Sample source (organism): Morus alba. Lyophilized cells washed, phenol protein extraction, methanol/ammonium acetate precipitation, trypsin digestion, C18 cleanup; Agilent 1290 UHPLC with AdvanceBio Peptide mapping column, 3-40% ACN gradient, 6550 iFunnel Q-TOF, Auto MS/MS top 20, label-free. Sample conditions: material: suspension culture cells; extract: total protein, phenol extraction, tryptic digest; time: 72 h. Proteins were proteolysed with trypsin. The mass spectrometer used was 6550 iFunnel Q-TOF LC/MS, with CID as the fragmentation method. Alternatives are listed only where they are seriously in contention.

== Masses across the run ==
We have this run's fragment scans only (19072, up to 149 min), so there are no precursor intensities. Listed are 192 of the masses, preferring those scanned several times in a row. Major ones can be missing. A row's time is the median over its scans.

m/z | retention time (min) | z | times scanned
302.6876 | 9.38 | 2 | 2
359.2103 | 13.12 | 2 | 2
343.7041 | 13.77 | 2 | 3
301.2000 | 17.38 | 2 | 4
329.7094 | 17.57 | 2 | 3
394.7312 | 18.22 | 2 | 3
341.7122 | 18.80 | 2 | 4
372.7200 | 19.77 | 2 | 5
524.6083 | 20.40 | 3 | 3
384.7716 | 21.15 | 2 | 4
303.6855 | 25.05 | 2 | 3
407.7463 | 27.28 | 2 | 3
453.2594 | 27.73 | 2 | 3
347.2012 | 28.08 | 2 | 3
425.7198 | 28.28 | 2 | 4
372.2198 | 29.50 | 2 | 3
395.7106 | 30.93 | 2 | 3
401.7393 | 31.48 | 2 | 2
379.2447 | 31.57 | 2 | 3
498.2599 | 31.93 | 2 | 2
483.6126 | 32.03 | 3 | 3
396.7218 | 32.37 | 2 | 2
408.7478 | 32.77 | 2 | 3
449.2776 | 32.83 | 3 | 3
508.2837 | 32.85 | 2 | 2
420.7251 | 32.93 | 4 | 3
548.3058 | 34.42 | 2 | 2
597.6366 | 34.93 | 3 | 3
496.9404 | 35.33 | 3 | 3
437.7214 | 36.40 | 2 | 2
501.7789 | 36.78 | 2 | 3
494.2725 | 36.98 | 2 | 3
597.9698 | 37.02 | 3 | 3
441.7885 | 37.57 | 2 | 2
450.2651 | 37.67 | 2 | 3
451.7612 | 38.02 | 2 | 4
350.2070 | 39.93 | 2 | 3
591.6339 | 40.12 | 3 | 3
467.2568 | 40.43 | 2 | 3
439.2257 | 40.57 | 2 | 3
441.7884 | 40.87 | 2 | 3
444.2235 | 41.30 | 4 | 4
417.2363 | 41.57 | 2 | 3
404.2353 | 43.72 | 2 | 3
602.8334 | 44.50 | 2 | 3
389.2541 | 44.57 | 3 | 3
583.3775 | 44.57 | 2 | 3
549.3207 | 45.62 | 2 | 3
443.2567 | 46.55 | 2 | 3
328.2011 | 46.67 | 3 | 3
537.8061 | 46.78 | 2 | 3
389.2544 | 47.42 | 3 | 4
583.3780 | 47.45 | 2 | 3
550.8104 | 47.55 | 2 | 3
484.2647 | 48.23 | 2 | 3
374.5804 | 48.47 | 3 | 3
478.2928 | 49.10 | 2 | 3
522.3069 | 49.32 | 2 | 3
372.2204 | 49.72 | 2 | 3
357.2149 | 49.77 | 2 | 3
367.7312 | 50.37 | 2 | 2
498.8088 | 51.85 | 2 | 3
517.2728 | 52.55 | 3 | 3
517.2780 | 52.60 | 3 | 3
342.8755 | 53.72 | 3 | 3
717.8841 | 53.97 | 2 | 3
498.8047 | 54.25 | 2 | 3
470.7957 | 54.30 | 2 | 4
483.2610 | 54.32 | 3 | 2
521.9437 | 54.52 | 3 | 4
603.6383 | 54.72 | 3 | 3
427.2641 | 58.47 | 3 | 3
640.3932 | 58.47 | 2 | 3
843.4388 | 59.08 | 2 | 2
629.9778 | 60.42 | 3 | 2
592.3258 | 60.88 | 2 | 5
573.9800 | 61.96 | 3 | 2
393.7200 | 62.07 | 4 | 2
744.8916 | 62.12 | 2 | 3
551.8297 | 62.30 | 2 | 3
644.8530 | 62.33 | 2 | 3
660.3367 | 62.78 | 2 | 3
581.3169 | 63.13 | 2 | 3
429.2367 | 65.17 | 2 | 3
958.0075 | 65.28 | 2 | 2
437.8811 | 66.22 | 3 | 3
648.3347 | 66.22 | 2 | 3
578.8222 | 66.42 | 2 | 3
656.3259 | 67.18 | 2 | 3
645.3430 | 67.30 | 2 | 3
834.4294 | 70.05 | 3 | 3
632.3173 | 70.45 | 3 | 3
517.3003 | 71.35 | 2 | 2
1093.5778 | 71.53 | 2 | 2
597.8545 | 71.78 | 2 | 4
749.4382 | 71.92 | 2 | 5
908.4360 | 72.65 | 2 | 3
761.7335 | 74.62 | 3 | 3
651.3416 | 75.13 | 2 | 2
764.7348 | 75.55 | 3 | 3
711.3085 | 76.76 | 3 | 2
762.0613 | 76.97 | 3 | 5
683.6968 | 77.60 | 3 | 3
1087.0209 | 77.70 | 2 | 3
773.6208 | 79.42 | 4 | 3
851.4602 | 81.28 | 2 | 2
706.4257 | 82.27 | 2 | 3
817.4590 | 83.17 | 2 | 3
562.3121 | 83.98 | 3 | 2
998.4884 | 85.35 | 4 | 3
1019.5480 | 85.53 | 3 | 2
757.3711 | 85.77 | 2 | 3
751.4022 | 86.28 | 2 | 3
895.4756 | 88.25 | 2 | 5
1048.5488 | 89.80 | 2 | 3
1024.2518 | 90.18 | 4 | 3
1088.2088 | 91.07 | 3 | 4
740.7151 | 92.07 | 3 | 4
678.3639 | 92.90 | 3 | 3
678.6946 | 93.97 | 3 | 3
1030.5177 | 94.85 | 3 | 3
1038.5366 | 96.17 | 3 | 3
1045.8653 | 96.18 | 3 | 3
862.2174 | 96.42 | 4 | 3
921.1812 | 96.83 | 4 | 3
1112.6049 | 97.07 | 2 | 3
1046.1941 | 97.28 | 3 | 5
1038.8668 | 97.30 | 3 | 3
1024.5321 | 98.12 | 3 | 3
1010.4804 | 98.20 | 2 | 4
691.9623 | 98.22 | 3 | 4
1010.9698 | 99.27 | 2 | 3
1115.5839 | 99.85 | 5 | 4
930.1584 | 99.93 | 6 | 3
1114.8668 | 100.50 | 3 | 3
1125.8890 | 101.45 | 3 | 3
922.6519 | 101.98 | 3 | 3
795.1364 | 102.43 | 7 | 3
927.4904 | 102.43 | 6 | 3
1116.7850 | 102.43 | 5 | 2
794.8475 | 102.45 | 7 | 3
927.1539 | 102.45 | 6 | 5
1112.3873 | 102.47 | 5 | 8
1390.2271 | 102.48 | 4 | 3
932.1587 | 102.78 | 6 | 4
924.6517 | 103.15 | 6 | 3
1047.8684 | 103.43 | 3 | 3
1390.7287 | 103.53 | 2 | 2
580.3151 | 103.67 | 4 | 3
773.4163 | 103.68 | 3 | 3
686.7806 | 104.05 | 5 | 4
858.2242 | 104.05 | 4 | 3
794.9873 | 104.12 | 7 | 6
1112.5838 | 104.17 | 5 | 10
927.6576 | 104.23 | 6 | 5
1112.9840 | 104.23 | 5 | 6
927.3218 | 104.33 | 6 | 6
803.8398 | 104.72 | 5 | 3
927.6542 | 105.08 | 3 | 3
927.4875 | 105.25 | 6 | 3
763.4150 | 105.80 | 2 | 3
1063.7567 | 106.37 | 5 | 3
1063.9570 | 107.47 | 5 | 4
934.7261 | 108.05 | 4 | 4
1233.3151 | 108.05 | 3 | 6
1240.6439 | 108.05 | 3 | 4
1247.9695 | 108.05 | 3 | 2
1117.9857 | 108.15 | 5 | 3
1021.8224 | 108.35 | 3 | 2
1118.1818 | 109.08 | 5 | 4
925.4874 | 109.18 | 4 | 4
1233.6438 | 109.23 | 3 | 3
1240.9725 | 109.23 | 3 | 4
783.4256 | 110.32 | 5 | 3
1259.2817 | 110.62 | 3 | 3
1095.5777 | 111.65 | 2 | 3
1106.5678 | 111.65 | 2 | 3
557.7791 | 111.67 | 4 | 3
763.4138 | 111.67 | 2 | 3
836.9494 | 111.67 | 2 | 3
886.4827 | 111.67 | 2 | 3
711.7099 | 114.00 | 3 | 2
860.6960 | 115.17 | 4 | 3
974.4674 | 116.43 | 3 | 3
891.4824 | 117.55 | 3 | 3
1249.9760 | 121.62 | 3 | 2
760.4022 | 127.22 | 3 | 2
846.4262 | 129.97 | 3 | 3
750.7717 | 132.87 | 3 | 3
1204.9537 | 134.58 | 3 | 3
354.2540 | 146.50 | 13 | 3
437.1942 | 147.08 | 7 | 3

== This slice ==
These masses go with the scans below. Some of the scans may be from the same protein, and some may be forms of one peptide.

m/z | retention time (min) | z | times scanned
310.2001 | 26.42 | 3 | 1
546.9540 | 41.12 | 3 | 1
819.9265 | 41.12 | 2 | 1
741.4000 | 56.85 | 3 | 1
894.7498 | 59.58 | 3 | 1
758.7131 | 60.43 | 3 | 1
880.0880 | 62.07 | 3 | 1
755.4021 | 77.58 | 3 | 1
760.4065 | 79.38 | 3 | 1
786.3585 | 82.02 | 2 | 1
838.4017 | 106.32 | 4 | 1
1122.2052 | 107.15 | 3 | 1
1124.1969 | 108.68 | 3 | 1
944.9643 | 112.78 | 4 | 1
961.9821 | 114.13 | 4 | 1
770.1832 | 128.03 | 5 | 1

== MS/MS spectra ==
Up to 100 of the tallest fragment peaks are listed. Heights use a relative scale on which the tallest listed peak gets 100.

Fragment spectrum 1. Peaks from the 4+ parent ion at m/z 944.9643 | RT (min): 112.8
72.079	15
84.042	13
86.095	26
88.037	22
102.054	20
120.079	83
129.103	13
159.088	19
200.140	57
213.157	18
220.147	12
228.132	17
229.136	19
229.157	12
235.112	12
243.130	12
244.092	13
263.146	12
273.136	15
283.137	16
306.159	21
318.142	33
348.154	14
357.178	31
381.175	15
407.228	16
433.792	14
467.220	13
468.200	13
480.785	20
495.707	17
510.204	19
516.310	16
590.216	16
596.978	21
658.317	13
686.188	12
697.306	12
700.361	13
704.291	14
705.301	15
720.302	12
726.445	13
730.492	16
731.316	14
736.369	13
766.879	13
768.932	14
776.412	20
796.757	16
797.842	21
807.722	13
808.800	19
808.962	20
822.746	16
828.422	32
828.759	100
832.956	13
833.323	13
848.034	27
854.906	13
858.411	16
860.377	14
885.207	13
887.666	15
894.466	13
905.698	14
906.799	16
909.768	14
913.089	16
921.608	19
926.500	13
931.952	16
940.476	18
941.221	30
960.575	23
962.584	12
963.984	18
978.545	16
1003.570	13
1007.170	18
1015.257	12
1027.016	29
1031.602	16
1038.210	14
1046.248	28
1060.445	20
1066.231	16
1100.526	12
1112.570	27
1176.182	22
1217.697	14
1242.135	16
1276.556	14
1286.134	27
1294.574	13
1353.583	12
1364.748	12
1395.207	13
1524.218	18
Leading candidate: NIQTC(cam)LEEAFSPYGISDWNSVFWAPHPGGAAIIK at M+1
How sure: 50%
Could also be: NIQ(deam)TC(cam)LEEAFSPYGISDWNSVFWAPHPGGAAIIK, 25%; N(deam)IQTC(cam)LEEAFSPYGISDWNSVFWAPHPGGAAIIK, 15%
Source protein: a variant or close relative of Chalcone synthase 3 (CHS3, A0A0M3STX2, Morus alba)
Peak labels, taking the likeliest candidate:
y23+++ M+1 828.759
Imm-F 120.079
a2 200.140
y23+++ 828.422
y19++ 1027.016
Imm-L/I 86.095
y10 960.575
int. APH 306.159
y10++ 480.785
Imm-E 102.054
b2 228.132
y11 1031.602
y23++ 1242.135
y11++ 516.310
Imm-V 72.079
y12 1217.697
b11-NH3 1276.556
int. EAF 348.154
y1-H2O 129.103
y16++ 832.956
y8 726.445
y13 1364.748

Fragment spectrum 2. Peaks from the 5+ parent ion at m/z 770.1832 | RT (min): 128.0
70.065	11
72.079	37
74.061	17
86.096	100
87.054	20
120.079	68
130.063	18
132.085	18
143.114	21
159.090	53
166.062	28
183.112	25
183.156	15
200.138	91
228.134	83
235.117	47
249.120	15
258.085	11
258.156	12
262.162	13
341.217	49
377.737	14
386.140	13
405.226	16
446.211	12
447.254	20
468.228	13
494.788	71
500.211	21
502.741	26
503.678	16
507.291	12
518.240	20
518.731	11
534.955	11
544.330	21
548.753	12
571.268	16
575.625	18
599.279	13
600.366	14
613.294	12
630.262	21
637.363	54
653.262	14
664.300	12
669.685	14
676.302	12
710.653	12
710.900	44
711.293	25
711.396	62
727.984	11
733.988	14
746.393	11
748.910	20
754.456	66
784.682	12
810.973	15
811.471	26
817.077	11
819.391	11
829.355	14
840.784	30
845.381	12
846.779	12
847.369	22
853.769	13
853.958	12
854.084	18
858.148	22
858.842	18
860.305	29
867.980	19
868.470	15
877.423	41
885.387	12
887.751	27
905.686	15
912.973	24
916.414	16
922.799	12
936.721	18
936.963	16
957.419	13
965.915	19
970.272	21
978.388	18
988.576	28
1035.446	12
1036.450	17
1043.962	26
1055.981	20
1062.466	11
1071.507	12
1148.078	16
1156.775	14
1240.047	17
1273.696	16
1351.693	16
Leading candidate: NIQTC(cam)LEEAFTPFGISDWN(deam)SLFWVPHPGGAAILR at M+2
How sure: 35%
Could also be: NIQ(deam)TC(cam)LEEAFTPFGISDWNSLFWVPHPGGAAILR at M+2, 20%; NIQTC(cam)LEEAFTPFGISDWNSLFWVPHPGGAAILR at M+3, 15%; N(deam)IQTC(cam)LEEAFTPFGISDWNSLFWVPHPGGAAILR at M+2, 10%
Source protein: a variant or close relative of Chalcone synthase 3 (CHS3, A0A0M3STX2, Morus alba), if the peptide is right
Peak labels, taking the likeliest candidate:
Imm-L/I 86.096
a2 200.138
b2 228.134
y10++ 494.788
Imm-F 120.079
y8 754.456
y13++ M+1 711.396
y12++ 637.363
Imm-W 159.090
y13++ 710.900
Imm-V 72.079
y10 988.576
y11++ 544.330
a1 87.054
Imm-T 74.061
y12 1273.696
y16++ 868.470
y8++ 377.737
y23+++ 846.779
Imm-P 70.065
y20+++ 746.393

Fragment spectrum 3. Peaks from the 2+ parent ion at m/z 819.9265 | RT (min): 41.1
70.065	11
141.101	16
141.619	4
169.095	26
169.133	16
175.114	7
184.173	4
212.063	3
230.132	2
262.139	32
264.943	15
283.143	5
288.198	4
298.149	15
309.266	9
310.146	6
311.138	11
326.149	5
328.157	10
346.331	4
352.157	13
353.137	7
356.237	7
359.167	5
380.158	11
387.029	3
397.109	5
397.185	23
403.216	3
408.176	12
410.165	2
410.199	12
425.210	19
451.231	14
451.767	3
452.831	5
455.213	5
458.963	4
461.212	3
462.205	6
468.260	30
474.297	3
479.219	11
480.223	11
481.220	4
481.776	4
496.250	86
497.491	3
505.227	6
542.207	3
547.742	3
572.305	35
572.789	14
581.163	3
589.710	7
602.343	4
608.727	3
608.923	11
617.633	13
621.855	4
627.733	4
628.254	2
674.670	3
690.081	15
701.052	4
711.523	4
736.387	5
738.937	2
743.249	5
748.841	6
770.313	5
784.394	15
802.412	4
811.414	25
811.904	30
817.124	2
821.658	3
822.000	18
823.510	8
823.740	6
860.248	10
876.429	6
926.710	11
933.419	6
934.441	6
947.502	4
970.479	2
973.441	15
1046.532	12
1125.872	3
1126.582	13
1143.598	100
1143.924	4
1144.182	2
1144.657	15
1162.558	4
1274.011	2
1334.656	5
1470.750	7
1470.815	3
Leading candidate: APNNVPVEESQSVIR
How sure: 99%
Source protein: a variant or close relative of Chalcone synthase 3 (CHS3, A0A0M3STX2, Morus alba)
Peak labels:
y10 1143.598
b5 496.250
y10++ 572.305
b2 169.095
precursor-NH3++ 811.414
b4 397.185
int. PNNV 425.210
a2 141.101
y14++ 784.394
y10-NH3 1126.582
y9 1046.532
b4-NH3 380.158
Imm-P 70.065
b5-NH3 479.219
y13 1470.750
b9-NH3 933.419
b3 283.143
int. PVEE 455.213
y2 288.198
y4 474.297

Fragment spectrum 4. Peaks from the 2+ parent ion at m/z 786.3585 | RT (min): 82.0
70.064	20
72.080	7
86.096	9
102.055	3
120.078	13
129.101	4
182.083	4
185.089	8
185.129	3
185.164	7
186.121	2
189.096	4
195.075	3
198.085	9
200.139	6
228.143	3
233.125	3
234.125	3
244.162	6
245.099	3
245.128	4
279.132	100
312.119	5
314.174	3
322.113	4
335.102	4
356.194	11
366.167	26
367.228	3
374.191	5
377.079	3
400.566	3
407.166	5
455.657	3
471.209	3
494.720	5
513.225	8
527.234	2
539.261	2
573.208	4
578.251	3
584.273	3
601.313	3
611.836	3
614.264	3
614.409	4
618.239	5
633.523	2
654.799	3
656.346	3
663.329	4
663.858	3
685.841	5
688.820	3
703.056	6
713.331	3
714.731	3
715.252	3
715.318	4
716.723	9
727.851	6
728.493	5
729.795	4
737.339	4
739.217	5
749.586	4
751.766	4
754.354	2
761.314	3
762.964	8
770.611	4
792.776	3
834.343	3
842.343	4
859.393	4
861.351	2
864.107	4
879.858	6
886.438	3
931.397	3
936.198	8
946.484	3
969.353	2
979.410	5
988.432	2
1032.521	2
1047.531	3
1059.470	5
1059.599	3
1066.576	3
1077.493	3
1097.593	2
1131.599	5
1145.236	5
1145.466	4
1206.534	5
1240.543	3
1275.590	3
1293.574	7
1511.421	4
Leading candidate: NIQTC(cam)LEEAFSPY
How sure: 99%
Source protein: a variant or close relative of Chalcone synthase 3 (CHS3, A0A0M3STX2, Morus alba)
Peak labels:
y2 279.132
y3 366.167
Imm-P 70.064
Imm-F 120.078
b3 356.194
Imm-L/I 86.096
int. SP 185.089
y4 513.225
b11 1293.574
a2 200.139
b9 1059.470
b10 1206.534
b7 859.393
y7 842.343
y1 182.083
Imm-E 102.055
b11-H2O 1275.590
b6-NH3 713.331
y5 584.273
b8 988.432

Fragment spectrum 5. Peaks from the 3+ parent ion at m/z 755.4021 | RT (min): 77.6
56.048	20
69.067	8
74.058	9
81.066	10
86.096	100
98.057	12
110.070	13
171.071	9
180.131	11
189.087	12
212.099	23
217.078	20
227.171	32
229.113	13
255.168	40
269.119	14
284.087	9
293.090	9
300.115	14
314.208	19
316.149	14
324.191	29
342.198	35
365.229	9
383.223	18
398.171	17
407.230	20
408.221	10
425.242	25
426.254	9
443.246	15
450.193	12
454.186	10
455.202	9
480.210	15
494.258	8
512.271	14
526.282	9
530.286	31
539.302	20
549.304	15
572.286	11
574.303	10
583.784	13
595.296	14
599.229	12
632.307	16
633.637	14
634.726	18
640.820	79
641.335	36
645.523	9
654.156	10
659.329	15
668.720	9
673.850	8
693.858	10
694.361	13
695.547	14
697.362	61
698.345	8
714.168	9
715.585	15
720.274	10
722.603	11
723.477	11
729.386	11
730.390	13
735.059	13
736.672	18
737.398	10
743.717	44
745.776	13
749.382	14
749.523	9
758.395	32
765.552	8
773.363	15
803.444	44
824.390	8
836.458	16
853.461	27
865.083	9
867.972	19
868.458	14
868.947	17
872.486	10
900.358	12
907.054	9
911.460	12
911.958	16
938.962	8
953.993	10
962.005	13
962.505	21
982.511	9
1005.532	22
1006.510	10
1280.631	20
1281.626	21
Leading candidate: (fo)-LISTSEVILPNSENTVGGHLR
How sure: 85%
Source protein: a variant or close relative of Chalcone synthase 3 (CHS3, A0A0M3STX2, Morus alba)
Peak labels:
Imm-L/I 86.096
y12++ 640.820
y13++ 697.362
y15++ 803.444
b2 255.168
b3 342.198
a2 227.171
b7 758.395
b5 530.286
b3-H2O 324.191
y8 853.461
b4-H2O 425.242
y19++ 1005.532
y12 M+1 1281.626
y18++ M+1 962.505
y5 539.302
y12 1280.631
a3 314.208
y16++ 867.972
y17++ M+1 911.958
y12-NH3++ 632.307
b4 443.246
b6 659.329
b5-H2O 512.271
int. SEV 316.149
y18++ 962.005
Imm-H 110.070
y11-NH3++ 583.784
y17++ 911.460
int. ST 189.087
y9 982.511

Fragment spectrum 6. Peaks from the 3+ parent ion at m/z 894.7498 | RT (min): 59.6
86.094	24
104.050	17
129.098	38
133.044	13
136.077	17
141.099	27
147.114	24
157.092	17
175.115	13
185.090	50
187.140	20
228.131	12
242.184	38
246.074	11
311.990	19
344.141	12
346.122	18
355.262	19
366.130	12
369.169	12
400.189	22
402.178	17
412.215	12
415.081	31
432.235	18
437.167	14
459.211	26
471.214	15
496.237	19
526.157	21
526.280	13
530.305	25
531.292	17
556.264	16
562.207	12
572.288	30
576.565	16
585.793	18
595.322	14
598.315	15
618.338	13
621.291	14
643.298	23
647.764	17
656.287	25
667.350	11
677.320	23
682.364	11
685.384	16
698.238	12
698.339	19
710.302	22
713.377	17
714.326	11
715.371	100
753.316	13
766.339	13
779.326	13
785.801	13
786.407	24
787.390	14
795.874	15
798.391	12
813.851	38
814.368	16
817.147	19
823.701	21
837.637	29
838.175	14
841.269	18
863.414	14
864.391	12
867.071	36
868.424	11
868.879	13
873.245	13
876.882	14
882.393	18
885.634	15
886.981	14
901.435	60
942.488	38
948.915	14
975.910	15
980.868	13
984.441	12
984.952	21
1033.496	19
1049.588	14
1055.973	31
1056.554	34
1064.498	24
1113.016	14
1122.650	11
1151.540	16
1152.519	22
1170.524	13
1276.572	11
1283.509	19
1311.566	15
Leading candidate: LTEDILKENPSMC(cam)SYDAPSINER
How sure: 99%
Source protein: a variant or close relative of Chalcone synthase 3 (CHS3, A0A0M3STX2, Morus alba)
Peak labels:
y6 715.371
y8 901.435
y14++ 813.851
b9 1056.554
y18++ 1055.973
b5 572.288
b4 459.211
y11++ 656.287
y7 786.407
Imm-L/I 86.094
y9 1064.498
y3-H2O 400.189
int. C(cam)SYD 526.157
y6-NH3 698.339
int. TED 346.122
b15-H2O++ 882.393
Imm-Y 136.077
y4 531.292
y11-NH3++ 647.764
y10 1151.540
b6 685.384
b17-NH3++ 975.910
y11 1311.566
b16++ 948.915
int. SYDA 437.167
Imm-C(cam) 133.044
int. SYD 366.130
b17++ 984.441
y22-NH3++ 1276.572

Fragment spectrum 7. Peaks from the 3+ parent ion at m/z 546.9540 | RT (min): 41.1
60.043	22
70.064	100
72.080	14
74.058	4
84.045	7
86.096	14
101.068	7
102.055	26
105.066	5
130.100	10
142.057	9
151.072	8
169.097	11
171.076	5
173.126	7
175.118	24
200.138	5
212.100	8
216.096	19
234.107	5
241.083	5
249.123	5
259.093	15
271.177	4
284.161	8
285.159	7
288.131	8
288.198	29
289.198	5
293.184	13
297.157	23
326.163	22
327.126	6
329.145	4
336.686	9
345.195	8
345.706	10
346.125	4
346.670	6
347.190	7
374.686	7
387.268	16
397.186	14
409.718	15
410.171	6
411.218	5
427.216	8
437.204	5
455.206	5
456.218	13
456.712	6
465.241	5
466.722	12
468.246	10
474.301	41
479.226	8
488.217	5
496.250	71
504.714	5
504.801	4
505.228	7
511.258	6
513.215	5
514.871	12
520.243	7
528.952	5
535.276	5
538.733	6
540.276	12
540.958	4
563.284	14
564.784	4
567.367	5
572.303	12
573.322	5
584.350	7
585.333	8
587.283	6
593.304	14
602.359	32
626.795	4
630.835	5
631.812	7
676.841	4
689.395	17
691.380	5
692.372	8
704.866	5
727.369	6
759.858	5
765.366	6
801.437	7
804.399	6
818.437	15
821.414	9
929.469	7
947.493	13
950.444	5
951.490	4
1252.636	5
Same neutral mass as scan 3, at another charge and at about the same time. Recurring here: that scan's b2, b4, b5, y2, y4 and y10++.
Leading candidate: APNNVPVEESQSVIR
How sure: 99%
Source protein: a variant or close relative of Chalcone synthase 3 (CHS3, A0A0M3STX2, Morus alba)
Peak labels:
Imm-P 70.064
b5 496.250
y4 474.301
y5 602.359
y2 288.198
Imm-E 102.055
y1 175.118
Imm-S 60.043
int. SQ 216.096
y6 689.395
y3 387.268
y7 818.437
int. EE 259.093
y7++ 409.718
b6 593.304
Imm-V 72.080
Imm-L/I 86.096
b4 397.186
y8 947.493
y10++ 572.303
b2 169.097
b8 821.414
y6-NH3++ 336.686
b7 692.372
y6++ 345.195
b5-NH3 479.226
y5-NH3 585.333
Imm-E-H2O 84.045
y8-H2O 929.469
y5-H2O 584.350
y13-NH3++ 727.369
b8-NH3 804.399
y8-H2O++ 465.241
b9 950.444
int. EE-H2O 241.083
precursor-H2O+++ 540.958
int. EES 346.125
y2-NH3 271.177

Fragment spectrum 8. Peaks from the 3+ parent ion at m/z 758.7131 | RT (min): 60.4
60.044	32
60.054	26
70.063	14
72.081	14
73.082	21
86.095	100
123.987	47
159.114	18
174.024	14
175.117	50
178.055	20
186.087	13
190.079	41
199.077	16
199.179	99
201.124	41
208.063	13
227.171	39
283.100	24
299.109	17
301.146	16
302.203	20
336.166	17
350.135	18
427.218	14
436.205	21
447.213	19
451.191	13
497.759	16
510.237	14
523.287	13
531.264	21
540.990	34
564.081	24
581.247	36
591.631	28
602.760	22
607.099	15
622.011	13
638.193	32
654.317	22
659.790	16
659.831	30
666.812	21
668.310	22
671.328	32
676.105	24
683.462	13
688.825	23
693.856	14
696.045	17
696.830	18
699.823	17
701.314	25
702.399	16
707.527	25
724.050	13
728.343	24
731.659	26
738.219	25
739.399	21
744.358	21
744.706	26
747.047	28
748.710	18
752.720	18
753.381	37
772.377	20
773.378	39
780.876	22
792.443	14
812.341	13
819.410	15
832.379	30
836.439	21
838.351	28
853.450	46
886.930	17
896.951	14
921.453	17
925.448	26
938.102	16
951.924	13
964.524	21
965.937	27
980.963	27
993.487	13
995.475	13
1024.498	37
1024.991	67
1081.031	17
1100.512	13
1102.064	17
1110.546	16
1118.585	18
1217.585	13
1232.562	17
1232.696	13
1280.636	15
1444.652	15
Leading candidate: not identified

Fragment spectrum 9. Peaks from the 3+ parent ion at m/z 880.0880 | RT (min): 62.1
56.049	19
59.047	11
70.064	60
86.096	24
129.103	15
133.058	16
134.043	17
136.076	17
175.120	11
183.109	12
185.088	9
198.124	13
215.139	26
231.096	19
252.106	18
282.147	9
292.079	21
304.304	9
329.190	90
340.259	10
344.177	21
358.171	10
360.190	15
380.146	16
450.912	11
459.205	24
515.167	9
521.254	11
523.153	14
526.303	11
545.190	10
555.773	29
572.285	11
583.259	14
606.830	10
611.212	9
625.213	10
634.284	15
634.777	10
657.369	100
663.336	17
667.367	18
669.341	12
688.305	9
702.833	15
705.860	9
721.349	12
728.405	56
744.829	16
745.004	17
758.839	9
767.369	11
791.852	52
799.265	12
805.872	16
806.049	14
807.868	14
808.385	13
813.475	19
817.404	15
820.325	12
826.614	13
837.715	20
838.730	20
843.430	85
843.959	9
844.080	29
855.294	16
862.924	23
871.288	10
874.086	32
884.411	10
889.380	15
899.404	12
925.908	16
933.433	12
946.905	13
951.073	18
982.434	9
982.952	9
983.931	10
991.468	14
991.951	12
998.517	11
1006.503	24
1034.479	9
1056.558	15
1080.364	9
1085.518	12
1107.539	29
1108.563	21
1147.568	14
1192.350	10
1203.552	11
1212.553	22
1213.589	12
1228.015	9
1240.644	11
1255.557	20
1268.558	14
Leading candidate: LTEDILKENPSMC(cam)TYDAPSLNAR
How sure: 99%
Source protein: a variant or close relative of Chalcone synthase 3 (CHS3, A0A0M3STX2, Morus alba)
Peak labels:
y6 657.369
y6++ 329.190
y8 843.430
Imm-P 70.064
y7 728.405
y14++ 791.852
precursor-H2O+++ 874.086
y10 1107.539
b2 215.139
y9 1006.503
Imm-L/I 86.096
b4 459.205
y21++ 1212.553
int. MC(cam) 292.079
b3 344.177
int. TE 231.096
b7 813.475
b6-H2O 667.367
Imm-Y 136.076
int. TYD 380.146
b9 1056.558
y11++ 634.284
b14-H2O++ 807.868
b14-NH3++ 808.385
b11 1240.644
b5 572.285
y1 175.120
y21-H2O++ 1203.552
b17-NH3++ 982.952
b17-H2O++ 982.434

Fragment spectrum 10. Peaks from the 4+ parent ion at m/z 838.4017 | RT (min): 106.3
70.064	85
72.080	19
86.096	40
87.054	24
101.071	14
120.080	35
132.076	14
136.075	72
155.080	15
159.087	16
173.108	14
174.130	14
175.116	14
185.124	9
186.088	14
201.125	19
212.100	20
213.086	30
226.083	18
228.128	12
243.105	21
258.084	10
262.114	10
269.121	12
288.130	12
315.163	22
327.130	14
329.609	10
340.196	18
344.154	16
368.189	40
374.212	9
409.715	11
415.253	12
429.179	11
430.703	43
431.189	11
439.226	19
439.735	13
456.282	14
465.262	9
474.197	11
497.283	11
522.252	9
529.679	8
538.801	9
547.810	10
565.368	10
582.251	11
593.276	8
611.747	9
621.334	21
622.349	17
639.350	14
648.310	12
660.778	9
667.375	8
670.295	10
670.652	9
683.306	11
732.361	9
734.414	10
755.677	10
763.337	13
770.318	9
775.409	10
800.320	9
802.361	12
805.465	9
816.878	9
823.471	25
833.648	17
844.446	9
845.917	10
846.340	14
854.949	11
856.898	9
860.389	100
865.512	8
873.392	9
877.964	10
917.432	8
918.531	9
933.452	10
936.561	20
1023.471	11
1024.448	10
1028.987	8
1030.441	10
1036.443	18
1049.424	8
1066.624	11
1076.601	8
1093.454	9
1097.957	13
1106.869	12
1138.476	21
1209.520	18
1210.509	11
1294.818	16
Leading candidate: GGPGVASILAIGTANPDNFFNQADYPDYYFR
How sure: 99%
Source protein: a variant or close relative of Chalcone synthase 3 (CHS3, A0A0M3STX2, Morus alba)
Peak labels:
y6 860.389
Imm-P 70.064
Imm-Y 136.075
y6++ 430.703
Imm-L/I 86.096
b5 368.189
Imm-F 120.080
int. PD 213.086
b10 823.471
a2 87.054
int. GVAS 315.163
int. NQ 243.105
y8 1138.476
b8-H2O 621.334
b3 212.100
b11 936.561
b6 439.226
Imm-V 72.080
y16++ 1036.443
y9 1209.520
a5 340.196
int. GTAN 344.154
int. GP 155.080
Imm-Q 101.071
int. AN 186.088
int. YY 327.130
b8 639.350
y1 175.116
y5 763.337
b4 269.121
y4 648.310
y7 1023.471
int. YYF 474.197
b9-H2O 734.414
b11-H2O 918.531
b10-H2O 805.465
y10-NH3++ 660.778
y17++ 1093.454
y13++ 873.392
b13-H2O 1076.601

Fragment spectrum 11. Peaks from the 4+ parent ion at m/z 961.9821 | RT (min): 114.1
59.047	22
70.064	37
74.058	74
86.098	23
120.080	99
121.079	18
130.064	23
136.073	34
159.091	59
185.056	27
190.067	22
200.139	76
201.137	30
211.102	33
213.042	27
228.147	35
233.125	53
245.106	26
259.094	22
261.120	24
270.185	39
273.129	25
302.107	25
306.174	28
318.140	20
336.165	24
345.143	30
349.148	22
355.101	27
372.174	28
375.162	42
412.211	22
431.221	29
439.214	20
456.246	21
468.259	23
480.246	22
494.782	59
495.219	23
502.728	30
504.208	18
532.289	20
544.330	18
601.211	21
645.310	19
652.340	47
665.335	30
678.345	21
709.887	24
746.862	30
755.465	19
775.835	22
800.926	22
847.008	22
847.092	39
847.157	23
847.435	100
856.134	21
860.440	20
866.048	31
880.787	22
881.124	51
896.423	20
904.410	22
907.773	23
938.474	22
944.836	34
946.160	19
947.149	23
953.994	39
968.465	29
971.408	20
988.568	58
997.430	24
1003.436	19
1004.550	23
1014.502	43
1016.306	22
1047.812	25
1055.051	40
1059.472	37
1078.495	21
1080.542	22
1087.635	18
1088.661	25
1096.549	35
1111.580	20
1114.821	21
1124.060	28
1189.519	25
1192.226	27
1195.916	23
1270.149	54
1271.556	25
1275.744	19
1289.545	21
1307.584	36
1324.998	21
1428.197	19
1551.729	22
Leading candidate: NIQTC(cam)LEEAFTPFGISDWNSLFWVPHPGGAAILR at M+1
How sure: 40%
Source protein: a variant or close relative of Chalcone synthase 3 (CHS3, A0A0M3STX2, Morus alba), if the peptide is right
Peak labels:
Imm-F 120.080
a2 200.139
Imm-W 159.091
y10++ 494.782
y10 988.568
b9 1059.472
Imm-P 70.064
b11 1307.584
b10-NH3 1189.519
Imm-L/I 86.098
b13 1551.729
b8-NH3 971.408
y11 1087.635
y11++ 544.330

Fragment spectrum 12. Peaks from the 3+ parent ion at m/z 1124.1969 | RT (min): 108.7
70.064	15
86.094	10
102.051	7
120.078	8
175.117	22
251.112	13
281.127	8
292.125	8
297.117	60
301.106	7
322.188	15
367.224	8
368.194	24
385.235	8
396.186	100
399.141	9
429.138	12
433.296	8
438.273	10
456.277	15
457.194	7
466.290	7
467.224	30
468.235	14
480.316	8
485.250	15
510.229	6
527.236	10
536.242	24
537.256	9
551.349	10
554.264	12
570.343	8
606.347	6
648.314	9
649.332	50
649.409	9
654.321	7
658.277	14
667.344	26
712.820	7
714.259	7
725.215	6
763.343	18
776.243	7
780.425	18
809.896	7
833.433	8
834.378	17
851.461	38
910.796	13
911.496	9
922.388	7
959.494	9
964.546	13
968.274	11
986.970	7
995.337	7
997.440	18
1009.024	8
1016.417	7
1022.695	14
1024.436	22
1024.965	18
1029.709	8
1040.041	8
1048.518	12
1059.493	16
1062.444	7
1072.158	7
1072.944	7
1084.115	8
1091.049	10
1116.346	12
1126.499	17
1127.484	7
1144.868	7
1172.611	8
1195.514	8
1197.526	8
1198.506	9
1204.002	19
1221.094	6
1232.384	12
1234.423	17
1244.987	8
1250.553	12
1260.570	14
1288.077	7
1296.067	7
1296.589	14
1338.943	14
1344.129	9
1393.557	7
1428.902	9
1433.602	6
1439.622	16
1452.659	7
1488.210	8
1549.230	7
Leading candidate: AGPAVASILAIGTSNPSNYFNQAEYADYYFR
How sure: 90%
Source protein: a variant or close relative of Chalcone synthase 3 (CHS3, A0A0M3STX2, Morus alba)
Peak labels:
y16++ 1024.436
y1 175.117
y20++ 1204.002
y5 763.343
y7 997.440
y8 1126.499
y6 834.378
y11 1439.622
Imm-P 70.064
y3 485.250
y2 322.188
y21++ 1260.570
Imm-L/I 86.094
y4 648.314
y23-NH3++ 1344.129
y26++ 1488.210
y9 1197.526
y20-NH3++ 1195.514
y22++ 1296.067
y17-NH3++ 1072.944
y25++ 1452.659

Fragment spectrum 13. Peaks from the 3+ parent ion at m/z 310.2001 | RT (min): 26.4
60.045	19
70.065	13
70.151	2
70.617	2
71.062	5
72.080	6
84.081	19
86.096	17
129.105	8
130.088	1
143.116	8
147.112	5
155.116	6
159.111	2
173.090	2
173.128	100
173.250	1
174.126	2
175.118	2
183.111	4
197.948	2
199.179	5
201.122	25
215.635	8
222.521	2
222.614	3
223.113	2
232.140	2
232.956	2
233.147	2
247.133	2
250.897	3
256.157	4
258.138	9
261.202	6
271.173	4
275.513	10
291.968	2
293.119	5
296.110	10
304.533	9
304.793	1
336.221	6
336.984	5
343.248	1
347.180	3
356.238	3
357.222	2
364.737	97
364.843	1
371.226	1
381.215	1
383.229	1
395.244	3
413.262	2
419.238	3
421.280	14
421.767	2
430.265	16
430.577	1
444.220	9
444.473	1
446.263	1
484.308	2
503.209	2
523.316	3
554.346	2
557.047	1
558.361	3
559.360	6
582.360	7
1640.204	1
Leading candidate: SLGLKPSVK
How sure: 99%
Source protein: a variant or close relative of Chalcone synthase 3 (CHS3, A0A0M3STX2, Morus alba)
Peak labels:
a2 173.128
y7++ 364.737
b2 201.122
a1 60.045
Imm-K-NH3 84.081
Imm-L/I 86.096
y4 430.265
y8++ 421.280
Imm-P 70.065
y4++ 215.635
y6++ 336.221
Imm-V 72.080
y1 147.112
y5-NH3++ 271.173
b2-H2O 183.111
y5 558.361
b8-NH3++ 383.229
y1-NH3 130.088
b4 371.226

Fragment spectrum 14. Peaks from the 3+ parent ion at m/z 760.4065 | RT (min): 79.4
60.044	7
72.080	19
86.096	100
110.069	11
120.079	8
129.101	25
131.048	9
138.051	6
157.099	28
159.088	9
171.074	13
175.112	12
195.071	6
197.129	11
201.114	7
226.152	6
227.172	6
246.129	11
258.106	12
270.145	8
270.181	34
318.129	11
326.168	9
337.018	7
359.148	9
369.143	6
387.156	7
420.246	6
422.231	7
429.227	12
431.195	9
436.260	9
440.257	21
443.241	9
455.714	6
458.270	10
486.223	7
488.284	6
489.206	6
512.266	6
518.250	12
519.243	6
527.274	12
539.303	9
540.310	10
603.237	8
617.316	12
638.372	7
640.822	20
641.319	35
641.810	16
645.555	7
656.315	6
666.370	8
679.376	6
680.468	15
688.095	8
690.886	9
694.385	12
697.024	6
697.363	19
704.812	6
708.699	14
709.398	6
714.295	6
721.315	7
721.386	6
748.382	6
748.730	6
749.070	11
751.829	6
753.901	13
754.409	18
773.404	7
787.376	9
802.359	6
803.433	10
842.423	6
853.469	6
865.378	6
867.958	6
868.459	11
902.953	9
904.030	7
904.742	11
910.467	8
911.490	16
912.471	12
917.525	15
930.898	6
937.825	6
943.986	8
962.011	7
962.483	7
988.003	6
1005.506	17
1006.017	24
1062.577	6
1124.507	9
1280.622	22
Relative to scan 5, the neutral mass is about 15.01 Da heavier. The peaks in common include scan 5's y5, y8, y12, y12++, y13++, y15++, y16++ and y18++. Moved by the same mass: that scan's b2 to 270.181, b7 to 773.404.
Leading candidate: (carb)-LISTSEVILPNSENTVGGHLR
How sure: 80%
Source protein: a variant or close relative of Chalcone synthase 3 (CHS3, A0A0M3STX2, Morus alba), if the peptide is right
Peak labels:
Imm-L/I 86.096
b2 270.181
b1 157.099
a1 129.101
y12 1280.622
b4-H2O 440.257
y12++ 640.822
Imm-V 72.080
y13++ 697.363
precursor-H2O+++ 754.409
y19++ 1005.506
y17++ 911.490
y14++ 753.901
b5-H2O 527.274
y16++ M+1 868.459
Imm-H 110.069
int. TSE 318.129
y15++ 803.433
y5 539.303
y17-NH3++ 902.953
b7 773.404
y18++ 962.011
Imm-S 60.044
y6 638.372
y16++ 867.958
y8 853.469
b19-NH3++ 988.003
b6-H2O 656.315

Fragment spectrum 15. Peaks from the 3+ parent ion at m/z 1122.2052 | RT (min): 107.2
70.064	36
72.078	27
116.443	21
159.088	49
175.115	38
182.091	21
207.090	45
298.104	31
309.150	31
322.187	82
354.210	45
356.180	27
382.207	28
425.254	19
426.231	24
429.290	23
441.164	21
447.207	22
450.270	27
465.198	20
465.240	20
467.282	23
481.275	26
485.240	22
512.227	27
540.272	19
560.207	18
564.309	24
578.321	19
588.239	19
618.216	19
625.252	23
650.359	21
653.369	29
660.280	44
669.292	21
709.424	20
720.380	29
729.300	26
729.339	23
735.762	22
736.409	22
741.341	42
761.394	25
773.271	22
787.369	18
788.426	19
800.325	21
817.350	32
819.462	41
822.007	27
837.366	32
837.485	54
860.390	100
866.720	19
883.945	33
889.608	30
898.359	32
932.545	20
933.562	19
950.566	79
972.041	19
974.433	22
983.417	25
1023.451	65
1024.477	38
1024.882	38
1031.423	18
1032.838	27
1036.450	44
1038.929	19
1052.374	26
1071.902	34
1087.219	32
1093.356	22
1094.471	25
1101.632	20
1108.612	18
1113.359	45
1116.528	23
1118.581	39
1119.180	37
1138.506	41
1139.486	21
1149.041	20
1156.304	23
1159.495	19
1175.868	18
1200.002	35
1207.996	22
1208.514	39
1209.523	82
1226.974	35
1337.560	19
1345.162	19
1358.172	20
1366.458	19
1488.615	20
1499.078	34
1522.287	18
Leading candidate: GGPAVASILAIGTANPDNFFNQADYPDYYFR
How sure: 90%
Source protein: a variant or close relative of Chalcone synthase 3 (CHS3, A0A0M3STX2, Morus alba)
Peak labels:
y6 860.390
y2 322.187
y9 1209.523
b11 950.566
y7 1023.451
b10 837.485
a5 354.210
y16++ 1036.450
y10-H2O++ 660.280
b10-H2O 819.462
y8 1138.506
Imm-P 70.064
b8 653.369
b5 382.207
Imm-V 72.078
y7++ 512.227
int. PAVAS 426.231
precursor-NH3+++ 1116.528
y20++ 1207.996
y10++ 669.292
b11-H2O 932.545
y10 1337.560
b7 540.272

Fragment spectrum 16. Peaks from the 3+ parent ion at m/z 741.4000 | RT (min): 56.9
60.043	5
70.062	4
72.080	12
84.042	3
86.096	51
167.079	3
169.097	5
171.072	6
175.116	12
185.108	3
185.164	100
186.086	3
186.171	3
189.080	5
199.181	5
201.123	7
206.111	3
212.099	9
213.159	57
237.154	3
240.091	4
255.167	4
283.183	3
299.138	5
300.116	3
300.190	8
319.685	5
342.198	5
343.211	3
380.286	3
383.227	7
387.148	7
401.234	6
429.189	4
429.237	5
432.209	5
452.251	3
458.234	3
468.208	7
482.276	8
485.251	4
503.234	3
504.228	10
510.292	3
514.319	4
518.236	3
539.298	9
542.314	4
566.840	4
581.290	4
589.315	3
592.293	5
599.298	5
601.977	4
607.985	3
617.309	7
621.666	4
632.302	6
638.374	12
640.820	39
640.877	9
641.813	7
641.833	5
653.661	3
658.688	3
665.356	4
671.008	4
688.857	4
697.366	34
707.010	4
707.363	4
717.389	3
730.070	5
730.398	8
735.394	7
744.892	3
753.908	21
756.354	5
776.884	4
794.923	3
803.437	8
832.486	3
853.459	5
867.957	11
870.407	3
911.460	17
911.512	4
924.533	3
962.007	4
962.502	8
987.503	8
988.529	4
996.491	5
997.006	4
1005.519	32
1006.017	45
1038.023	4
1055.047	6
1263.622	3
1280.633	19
Leading candidate: LVSTSEVILPNSENTVGGHLR
How sure: 99%
Source protein: a variant or close relative of Chalcone synthase 3 (CHS3, A0A0M3STX2, Morus alba)
Peak labels:
a2 185.164
b2 213.159
Imm-L/I 86.096
y19++ M+1 1006.017
y12++ 640.820
y13++ 697.366
y19++ 1005.519
y14++ 753.908
y12 1280.633
y17++ 911.460
Imm-V 72.080
y1 175.116
y6 638.374
y16++ 867.957
y5 539.298
y4 482.276
y18++ M+1 962.502
y15++ 803.437
b3 300.190
precursor-H2O+++ 735.394
b4-H2O 383.227
b6 617.309
int. TV 201.123
b4 401.234
y20++ 1055.047
y12-NH3++ 632.302
y11++ 592.293
y8 853.459
y6++ 319.685
Imm-S 60.043
b6-H2O 599.298
y19-NH3++ 997.006
y13-NH3++ 688.857
y18++ 962.007
y12-NH3 1263.622
y15-NH3++ 794.923
a6 589.315
y14-H2O++ 744.892
b9-H2O 924.533

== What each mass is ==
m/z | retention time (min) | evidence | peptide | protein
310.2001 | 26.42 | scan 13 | SLGLKPSVK | a variant or close relative of CHS3
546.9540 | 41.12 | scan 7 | APNNVPVEESQSVIR | a variant or close relative of CHS3
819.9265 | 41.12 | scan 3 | APNNVPVEESQSVIR | a variant or close relative of CHS3
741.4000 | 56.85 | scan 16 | LVSTSEVILPNSENTVGGHLR | a variant or close relative of CHS3
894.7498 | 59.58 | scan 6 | LTEDILKENPSMC(cam)SYDAPSINER | a variant or close relative of CHS3
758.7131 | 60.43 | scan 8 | unknown | -
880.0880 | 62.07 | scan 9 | LTEDILKENPSMC(cam)TYDAPSLNAR | a variant or close relative of CHS3
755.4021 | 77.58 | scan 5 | (fo)-LISTSEVILPNSENTVGGHLR | a variant or close relative of CHS3
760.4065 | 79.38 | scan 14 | (carb)-LISTSEVILPNSENTVGGHLR (uncertain) | a variant or close relative of CHS3, if the peptide is right
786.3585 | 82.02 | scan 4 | NIQTC(cam)LEEAFSPY | a variant or close relative of CHS3
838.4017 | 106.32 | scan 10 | GGPGVASILAIGTANPDNFFNQADYPDYYFR | a variant or close relative of CHS3
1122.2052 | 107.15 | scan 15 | GGPAVASILAIGTANPDNFFNQADYPDYYFR | a variant or close relative of CHS3
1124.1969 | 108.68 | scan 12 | AGPAVASILAIGTSNPSNYFNQAEYADYYFR | a variant or close relative of CHS3
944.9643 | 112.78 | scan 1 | NIQTC(cam)LEEAFSPYGISDWNSVFWAPHPGGAAIIK at M+1 (modification uncertain) | a variant or close relative of CHS3
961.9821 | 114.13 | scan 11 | NIQTC(cam)LEEAFTPFGISDWNSLFWVPHPGGAAILR at M+1 (only a guess) | a variant or close relative of CHS3, if the peptide is right
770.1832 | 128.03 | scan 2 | NIQTC(cam)LEEAFTPFGISDWN(deam)SLFWVPHPGGAAILR at M+2 (only a guess) | a variant or close relative of CHS3, if the peptide is right

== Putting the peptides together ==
- Scans 1, 3, 4, 5, 6, 7, 9, 10, 12, 13, 15 and 16: 11 peptides of Chalcone synthase 3 (CHS3, A0A0M3STX2, Morus alba) or of its close relatives. Scans 2, 11 and 14 may belong here too.